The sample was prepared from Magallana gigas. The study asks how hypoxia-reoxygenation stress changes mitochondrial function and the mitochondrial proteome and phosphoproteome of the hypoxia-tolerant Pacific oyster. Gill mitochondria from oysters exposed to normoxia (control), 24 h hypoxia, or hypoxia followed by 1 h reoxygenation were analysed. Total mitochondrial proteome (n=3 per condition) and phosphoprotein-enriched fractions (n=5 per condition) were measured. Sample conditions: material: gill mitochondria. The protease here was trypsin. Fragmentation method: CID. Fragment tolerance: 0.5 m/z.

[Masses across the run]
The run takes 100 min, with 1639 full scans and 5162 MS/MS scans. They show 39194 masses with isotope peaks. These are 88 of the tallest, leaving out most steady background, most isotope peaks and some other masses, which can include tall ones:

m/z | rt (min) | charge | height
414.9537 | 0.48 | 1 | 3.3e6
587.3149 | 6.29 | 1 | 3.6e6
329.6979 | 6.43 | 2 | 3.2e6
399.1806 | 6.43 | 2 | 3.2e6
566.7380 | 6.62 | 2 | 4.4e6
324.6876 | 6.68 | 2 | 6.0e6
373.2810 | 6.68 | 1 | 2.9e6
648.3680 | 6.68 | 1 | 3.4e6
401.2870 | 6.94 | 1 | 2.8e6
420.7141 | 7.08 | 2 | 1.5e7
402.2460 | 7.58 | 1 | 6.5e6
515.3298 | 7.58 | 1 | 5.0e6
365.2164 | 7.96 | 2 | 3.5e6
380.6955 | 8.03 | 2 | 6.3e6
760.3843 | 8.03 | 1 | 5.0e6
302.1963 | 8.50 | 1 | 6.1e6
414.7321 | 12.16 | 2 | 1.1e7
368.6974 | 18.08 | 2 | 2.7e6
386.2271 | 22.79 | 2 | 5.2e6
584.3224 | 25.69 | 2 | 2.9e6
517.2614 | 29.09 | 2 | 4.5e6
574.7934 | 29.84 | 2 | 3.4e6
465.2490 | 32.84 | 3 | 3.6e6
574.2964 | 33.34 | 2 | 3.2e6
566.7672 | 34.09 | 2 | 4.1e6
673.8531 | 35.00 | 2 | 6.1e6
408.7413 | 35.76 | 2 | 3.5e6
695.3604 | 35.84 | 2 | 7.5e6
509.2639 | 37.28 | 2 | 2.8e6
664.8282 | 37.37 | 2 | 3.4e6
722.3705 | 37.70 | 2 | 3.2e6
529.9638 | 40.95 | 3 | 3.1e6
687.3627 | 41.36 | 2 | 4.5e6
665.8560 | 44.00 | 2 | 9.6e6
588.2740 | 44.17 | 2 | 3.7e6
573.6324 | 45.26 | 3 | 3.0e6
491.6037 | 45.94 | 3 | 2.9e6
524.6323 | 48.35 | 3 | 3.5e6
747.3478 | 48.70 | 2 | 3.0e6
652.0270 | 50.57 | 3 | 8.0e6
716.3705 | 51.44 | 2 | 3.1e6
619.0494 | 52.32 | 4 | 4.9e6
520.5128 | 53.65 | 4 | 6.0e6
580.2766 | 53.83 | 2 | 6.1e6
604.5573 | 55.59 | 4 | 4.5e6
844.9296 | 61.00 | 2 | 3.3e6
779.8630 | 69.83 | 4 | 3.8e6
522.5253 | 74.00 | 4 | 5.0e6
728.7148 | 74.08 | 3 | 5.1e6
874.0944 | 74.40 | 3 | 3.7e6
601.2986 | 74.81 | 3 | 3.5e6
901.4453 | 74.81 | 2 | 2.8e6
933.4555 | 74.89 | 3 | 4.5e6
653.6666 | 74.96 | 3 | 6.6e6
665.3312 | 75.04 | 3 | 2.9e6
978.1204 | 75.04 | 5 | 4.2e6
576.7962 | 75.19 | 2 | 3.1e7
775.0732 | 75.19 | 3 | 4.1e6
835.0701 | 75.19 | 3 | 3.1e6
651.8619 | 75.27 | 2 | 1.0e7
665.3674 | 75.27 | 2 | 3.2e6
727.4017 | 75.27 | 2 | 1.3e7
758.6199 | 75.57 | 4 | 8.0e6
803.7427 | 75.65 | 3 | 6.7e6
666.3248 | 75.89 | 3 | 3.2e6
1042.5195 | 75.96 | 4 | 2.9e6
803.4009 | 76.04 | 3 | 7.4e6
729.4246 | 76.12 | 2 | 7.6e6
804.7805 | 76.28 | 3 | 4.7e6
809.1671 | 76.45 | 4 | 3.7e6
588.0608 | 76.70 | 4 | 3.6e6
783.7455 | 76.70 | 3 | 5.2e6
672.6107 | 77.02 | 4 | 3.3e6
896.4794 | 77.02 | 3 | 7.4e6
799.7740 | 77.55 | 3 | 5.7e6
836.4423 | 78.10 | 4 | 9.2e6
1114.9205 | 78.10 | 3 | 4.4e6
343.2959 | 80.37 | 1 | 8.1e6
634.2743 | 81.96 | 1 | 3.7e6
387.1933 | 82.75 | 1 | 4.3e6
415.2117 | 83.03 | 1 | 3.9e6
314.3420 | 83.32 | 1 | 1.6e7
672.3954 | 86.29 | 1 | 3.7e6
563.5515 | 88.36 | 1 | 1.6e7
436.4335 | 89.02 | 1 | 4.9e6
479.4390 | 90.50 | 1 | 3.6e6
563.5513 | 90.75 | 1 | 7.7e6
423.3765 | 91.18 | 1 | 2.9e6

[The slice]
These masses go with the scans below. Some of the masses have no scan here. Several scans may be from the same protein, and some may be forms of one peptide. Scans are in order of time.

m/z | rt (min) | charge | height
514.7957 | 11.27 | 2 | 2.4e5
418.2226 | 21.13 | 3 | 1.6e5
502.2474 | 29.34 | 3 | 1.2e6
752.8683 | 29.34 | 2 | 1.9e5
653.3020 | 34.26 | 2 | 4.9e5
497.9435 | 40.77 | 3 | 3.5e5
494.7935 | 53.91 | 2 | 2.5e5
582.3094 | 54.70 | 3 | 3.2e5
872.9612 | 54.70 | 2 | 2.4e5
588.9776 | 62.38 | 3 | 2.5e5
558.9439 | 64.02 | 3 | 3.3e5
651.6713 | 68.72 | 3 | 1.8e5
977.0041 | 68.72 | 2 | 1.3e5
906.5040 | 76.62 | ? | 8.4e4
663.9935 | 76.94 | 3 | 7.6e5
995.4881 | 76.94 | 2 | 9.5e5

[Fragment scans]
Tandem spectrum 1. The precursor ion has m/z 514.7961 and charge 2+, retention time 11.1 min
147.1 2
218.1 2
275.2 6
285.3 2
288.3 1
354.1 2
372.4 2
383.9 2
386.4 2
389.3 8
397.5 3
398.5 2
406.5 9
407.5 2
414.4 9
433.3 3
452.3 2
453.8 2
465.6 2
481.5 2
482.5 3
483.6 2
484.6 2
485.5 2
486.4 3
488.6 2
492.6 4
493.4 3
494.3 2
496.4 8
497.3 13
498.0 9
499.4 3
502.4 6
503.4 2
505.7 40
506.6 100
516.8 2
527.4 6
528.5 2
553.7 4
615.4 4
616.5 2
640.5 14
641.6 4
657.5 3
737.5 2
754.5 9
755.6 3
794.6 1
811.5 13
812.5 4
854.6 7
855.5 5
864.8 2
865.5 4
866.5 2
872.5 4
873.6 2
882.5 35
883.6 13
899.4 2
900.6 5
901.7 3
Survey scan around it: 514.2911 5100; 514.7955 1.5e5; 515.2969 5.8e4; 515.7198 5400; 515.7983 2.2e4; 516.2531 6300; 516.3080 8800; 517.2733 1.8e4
Ranked matches:
1) RQEILNGAK | very high
Marked peaks:
mz,ion
275.2,y3
389.3,y4
502.4,y5
615.4,y6
872.5,y8
285.3,b2
414.4,b3
527.4,b4
640.5,b5
754.5,b6
811.5,b7
406.5,b7²⁺
882.5,b8
865.5,b8-NH3
499.4,a4
505.7,p-H2O²⁺
503.4,y5 13C
528.5,b4 13C
616.5,y6 13C
641.6,b5 13C
755.6,b6 13C
812.5,b7 13C
866.5,b8-NH3 13C
873.6,y8 13C
883.6,b8 13C

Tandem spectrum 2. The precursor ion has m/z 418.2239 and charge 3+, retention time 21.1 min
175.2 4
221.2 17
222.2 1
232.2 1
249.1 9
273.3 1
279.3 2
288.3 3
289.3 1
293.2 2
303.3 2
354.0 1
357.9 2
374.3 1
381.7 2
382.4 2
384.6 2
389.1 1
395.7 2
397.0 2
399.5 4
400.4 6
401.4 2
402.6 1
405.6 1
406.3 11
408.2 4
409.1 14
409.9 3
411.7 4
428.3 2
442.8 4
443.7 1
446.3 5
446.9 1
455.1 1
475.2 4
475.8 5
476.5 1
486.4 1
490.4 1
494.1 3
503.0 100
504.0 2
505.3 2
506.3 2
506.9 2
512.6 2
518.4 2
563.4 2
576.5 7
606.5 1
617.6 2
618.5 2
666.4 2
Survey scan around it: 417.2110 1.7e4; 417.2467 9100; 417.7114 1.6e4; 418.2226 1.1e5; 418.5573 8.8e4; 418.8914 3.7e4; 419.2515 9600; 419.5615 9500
Ranked matches:
1) TFLENTSANKK | moderate
Marked peaks:
mz,ion
446.3,y8²⁺
503.0,y9²⁺
576.5,y10²⁺
249.1,b2
221.2,a2

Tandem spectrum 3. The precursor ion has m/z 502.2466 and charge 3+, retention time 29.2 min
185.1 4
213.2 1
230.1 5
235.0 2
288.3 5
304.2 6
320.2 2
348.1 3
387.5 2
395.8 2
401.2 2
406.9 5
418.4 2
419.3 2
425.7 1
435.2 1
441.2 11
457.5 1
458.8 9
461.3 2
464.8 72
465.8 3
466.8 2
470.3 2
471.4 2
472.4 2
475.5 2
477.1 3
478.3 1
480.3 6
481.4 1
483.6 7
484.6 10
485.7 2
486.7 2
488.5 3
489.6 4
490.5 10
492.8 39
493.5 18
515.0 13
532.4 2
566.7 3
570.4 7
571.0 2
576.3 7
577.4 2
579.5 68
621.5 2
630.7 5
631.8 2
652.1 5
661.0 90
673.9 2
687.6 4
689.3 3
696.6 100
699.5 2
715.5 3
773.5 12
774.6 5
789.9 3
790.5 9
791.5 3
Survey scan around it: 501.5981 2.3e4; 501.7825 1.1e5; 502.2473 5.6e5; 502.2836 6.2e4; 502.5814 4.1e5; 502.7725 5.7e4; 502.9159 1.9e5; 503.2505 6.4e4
Ranked matches:
1) [Acetyl]-AAYETDVETHKAK | high
Marked peaks:
mz,ion
406.9,y7²⁺
515.0,y9²⁺
579.5,y10²⁺
661.0,y11²⁺
441.2,y11³⁺
696.6,y12²⁺
185.1,b2
348.1,b3
477.1,b4
458.8,y12-H2O³⁺

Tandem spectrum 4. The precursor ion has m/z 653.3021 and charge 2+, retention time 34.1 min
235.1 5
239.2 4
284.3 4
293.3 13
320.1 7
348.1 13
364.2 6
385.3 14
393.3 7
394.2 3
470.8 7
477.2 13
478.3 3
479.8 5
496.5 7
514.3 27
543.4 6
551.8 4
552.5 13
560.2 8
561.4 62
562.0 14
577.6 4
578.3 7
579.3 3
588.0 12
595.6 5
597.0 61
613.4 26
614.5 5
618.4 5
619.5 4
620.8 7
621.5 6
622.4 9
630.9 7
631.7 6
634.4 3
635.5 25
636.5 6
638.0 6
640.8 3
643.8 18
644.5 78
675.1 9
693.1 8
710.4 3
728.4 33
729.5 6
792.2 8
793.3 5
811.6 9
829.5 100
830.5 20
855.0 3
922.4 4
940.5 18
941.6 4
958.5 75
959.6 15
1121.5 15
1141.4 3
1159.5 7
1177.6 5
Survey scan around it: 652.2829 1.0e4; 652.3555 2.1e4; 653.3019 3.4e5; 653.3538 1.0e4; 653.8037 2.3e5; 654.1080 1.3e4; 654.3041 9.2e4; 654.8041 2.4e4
Relative to scan 3, the neutral mass is about 199.13 Da lighter. Recurring here: that scan's b3 and b4. Moved by the same mass, divided by the ion's charge: scan 3's y10²⁺ to 479.8 (y8²⁺ here), y11²⁺ to 561.4 (y9²⁺ here), y12²⁺ to 597.0 (y10²⁺ here).
Ranked matches:
1) [Acetyl]-AAYETDVETHK | very high
Marked peaks:
mz,ion
284.3,y2
385.3,y3
514.3,y4
613.4,y5
728.4,y6
829.5,y7
958.5,y8
479.8,y8²⁺
1121.5,y9
561.4,y9²⁺
597.0,y10²⁺
348.1,b3
477.2,b4
578.3,b5
1159.5,b10
710.4,y6-H2O
940.5,y8-H2O
552.5,y9-H2O²⁺
588.0,y10-H2O²⁺
1141.4,b10-H2O
644.5,p-H2O²⁺
478.3,b4 13C
579.3,b5 13C
614.5,y5 13C
729.5,y6 13C
830.5,y7 13C
959.6,y8 13C

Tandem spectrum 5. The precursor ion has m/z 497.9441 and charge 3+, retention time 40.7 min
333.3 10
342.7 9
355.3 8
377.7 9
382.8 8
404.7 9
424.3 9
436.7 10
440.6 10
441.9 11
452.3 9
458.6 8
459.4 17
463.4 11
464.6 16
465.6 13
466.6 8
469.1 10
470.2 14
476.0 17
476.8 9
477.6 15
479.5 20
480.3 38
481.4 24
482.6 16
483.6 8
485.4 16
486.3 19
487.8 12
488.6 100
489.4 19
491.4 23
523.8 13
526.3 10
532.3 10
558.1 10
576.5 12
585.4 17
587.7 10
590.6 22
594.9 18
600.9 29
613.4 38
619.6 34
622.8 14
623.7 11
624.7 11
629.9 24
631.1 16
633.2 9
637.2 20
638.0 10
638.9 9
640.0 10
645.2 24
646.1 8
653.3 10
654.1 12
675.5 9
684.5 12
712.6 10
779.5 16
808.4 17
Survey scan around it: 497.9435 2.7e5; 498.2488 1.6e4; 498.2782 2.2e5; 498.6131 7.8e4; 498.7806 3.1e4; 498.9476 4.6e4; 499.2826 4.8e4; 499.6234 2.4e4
Ranked matches: none found

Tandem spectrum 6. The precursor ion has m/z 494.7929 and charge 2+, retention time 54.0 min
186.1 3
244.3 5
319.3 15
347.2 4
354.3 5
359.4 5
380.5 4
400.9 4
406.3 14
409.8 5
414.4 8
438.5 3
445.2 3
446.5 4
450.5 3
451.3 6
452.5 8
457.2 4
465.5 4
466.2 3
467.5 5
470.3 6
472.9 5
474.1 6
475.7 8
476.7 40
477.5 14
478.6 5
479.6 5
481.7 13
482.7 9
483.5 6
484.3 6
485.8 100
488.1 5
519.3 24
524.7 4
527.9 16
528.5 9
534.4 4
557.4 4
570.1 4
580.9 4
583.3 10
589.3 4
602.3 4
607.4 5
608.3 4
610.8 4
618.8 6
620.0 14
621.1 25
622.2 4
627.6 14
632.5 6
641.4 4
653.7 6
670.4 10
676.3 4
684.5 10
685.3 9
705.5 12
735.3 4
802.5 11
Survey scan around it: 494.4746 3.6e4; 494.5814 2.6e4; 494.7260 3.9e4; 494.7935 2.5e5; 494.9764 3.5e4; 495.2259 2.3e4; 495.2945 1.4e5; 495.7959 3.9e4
Ranked matches:
1) GIISVLSGSR | very high
Marked peaks:
mz,ion
319.3,y3
406.3,y4
519.3,y5
705.5,y7
470.3,b5
583.3,b6
670.4,b7
244.3,y2-H2O
452.5,b5-H2O
485.8,p-H2O²⁺

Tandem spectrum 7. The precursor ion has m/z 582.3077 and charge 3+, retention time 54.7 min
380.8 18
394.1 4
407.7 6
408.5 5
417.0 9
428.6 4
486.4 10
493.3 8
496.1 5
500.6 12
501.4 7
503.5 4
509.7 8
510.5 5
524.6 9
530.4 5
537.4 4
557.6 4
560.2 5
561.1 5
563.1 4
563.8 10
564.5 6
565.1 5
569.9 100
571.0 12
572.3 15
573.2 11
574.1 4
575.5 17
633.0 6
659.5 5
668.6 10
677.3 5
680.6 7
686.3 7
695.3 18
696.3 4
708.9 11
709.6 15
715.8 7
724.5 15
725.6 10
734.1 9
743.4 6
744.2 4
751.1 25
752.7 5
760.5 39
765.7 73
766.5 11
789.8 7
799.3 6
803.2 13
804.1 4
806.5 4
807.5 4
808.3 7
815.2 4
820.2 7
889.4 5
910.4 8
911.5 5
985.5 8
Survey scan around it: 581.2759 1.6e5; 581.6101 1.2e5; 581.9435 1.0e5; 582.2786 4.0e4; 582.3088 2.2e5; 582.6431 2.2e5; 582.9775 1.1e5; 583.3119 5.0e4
Ranked matches:
1) VESLASVGLEPYNAPAK | high
Marked peaks:
mz,ion
760.5,y7
380.8,y7²⁺
889.4,y8
985.5,b10
668.6,b7-H2O
500.6,y5 or b5

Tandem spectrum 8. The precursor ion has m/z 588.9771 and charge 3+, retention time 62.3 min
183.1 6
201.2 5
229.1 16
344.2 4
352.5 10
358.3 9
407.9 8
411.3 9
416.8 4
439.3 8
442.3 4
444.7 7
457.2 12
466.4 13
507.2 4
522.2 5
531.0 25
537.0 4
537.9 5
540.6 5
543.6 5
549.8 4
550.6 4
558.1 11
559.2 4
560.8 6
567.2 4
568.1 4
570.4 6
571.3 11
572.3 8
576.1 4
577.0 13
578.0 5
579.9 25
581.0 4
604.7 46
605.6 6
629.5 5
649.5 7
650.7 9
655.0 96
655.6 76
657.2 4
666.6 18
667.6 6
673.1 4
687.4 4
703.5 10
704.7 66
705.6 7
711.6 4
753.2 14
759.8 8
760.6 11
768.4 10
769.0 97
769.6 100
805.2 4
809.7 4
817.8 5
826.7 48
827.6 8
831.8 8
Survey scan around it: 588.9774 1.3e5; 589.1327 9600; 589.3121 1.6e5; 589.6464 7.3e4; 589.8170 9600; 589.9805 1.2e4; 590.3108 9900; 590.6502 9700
Ranked matches:
1) LDEVTFEVEPGKVFR | very high
Marked peaks:
mz,ion
703.5,y6
352.5,y6²⁺
416.8,y7²⁺
466.4,y8²⁺
531.0,y9²⁺
604.7,y10²⁺
655.0,y11²⁺
704.7,y12²⁺
769.0,y13²⁺
826.7,y14²⁺
229.1,b2
358.3,b3
457.2,b4
558.1,b5
673.1,b12²⁺
439.3,b4-H2O
687.4,b6-H2O
571.3,b10-H2O²⁺
201.2,a2
559.2,b5 13C

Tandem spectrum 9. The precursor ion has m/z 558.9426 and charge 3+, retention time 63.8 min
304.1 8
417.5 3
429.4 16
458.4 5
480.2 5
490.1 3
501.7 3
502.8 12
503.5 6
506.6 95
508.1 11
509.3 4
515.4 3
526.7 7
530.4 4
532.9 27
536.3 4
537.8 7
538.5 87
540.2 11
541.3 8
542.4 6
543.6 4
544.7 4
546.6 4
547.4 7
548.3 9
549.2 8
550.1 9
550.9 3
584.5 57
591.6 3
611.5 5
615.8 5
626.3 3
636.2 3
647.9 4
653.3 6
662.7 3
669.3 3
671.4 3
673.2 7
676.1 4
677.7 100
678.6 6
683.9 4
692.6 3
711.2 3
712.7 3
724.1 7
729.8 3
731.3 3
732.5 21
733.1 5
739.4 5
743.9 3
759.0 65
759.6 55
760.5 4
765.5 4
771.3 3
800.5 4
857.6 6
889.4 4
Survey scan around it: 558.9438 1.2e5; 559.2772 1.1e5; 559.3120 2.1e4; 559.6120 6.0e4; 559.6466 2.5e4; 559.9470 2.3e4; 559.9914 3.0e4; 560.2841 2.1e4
Ranked matches:
1) GTYWYFPGADELKK | high
Marked peaks:
mz,ion
857.6,y8
429.4,y8²⁺
502.8,y9²⁺
584.5,y10²⁺
677.7,y11²⁺
759.0,y12²⁺
506.6,y12³⁺
540.2,y13³⁺
508.1,b4
671.4,b5
509.3,b4 13C

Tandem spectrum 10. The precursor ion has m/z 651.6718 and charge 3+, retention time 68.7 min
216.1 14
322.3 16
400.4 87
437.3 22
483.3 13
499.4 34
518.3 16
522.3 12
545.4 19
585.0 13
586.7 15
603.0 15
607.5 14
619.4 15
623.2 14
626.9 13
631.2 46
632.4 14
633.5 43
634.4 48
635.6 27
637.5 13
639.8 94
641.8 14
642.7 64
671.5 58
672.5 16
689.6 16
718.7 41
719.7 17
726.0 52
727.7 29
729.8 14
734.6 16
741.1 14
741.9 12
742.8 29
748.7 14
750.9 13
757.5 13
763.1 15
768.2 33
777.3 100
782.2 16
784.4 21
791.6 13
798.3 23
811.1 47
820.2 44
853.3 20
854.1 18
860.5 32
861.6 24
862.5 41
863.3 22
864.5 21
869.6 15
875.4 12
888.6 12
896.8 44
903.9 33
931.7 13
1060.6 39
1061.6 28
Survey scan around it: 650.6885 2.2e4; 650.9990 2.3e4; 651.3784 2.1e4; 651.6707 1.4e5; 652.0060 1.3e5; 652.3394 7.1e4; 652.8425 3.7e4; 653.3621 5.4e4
Ranked matches:
1) NTVLNGEFLTDSYVPGVK | high
Marked peaks:
mz,ion
400.4,y4
499.4,y5
483.3,y9²⁺
820.2,y15²⁺
869.6,y16²⁺
216.1,b2
875.4,b8
545.4,b10²⁺
603.0,b11²⁺
727.7,b13²⁺
777.3,b14²⁺
903.9,b17²⁺
637.5,b12-H2O²⁺

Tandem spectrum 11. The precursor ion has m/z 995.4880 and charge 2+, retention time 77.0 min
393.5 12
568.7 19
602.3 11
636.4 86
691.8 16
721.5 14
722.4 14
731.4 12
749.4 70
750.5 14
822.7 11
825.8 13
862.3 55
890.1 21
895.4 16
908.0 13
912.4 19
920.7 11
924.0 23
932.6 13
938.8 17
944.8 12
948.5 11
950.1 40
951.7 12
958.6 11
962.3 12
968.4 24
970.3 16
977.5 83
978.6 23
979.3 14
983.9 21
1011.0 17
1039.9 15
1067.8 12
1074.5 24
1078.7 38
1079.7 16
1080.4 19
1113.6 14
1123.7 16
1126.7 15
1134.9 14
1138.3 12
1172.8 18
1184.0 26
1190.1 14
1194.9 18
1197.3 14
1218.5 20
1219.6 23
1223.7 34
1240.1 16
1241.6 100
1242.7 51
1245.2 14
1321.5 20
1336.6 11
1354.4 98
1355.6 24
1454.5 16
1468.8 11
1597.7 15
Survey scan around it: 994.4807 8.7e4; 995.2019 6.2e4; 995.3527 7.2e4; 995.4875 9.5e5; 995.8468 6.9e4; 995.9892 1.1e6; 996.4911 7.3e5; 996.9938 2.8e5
Ranked matches:
1) FMDELIYTDILNEAFR | very high
Marked peaks:
mz,ion
393.5,y3
862.3,y7
977.5,y8
1078.7,y9
1241.6,y10
912.4,b7
1468.8,b12
1597.7,b13
721.5,a6
636.4,y5 or b5
731.4,b6-H2O or y6-H2O
749.4,y6 or b6
1336.6,b11-H2O or y11-H2O
1354.4,y11 or b11
978.6,y8 13C
1079.7,y9 13C
1242.7,y10 13C

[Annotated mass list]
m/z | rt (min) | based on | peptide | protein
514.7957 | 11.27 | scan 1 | RQEILNGAK | Metabotropic glutamate receptor 3 (K1RWX7)
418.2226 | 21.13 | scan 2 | TFLENTSANKK (uncertain) | Metabotropic glutamate receptor 3 (K1RWX7), if the peptide is right
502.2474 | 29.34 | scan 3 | [Acetyl]-AAYETDVETHKAK | Transporter (A0A8W8I280)
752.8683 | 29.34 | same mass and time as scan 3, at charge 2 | [Acetyl]-AAYETDVETHKAK | Transporter (A0A8W8I280)
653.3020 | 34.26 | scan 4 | [Acetyl]-AAYETDVETHK | Transporter (A0A8W8I280)
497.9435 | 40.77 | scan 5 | unknown | -
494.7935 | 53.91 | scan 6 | GIISVLSGSR | Metabotropic glutamate receptor 3 (K1RWX7)
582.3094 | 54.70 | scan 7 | VESLASVGLEPYNAPAK | Metabotropic glutamate receptor 3 (K1RWX7)
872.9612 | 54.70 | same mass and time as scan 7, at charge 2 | VESLASVGLEPYNAPAK | Metabotropic glutamate receptor 3 (K1RWX7)
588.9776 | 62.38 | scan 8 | LDEVTFEVEPGKVFR | Metabotropic glutamate receptor 3 (K1RWX7)
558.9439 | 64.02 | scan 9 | GTYWYFPGADELKK | Uncharacterized protein yfeX (K1RBF6)
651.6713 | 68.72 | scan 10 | NTVLNGEFLTDSYVPGVK | Metabotropic glutamate receptor 3 (K1RWX7)
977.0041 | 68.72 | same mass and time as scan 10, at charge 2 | NTVLNGEFLTDSYVPGVK | Metabotropic glutamate receptor 3 (K1RWX7)
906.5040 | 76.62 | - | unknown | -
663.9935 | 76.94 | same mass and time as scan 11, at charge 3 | FMDELIYTDILNEAFR | Metabotropic glutamate receptor 3 (K1RWX7)
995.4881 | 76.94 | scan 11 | FMDELIYTDILNEAFR | Metabotropic glutamate receptor 3 (K1RWX7)

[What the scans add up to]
- Scans 1, 6, 7, 8, 10 and 11: 6 peptides of Metabotropic glutamate receptor 3 (CGI_10001665, K1RWX7, Magallana gigas). These scans cover residues 85-102, 320-329, 455-471, 951-965, 1432-1447 and 1906-1914 of its 2847 residues. Scan 2 may belong here too.
- Scans 3 and 4: 2 peptides of Transporter (A0A8W8I280, Magallana gigas). These scans cover residues 2-14 of its 674 residues.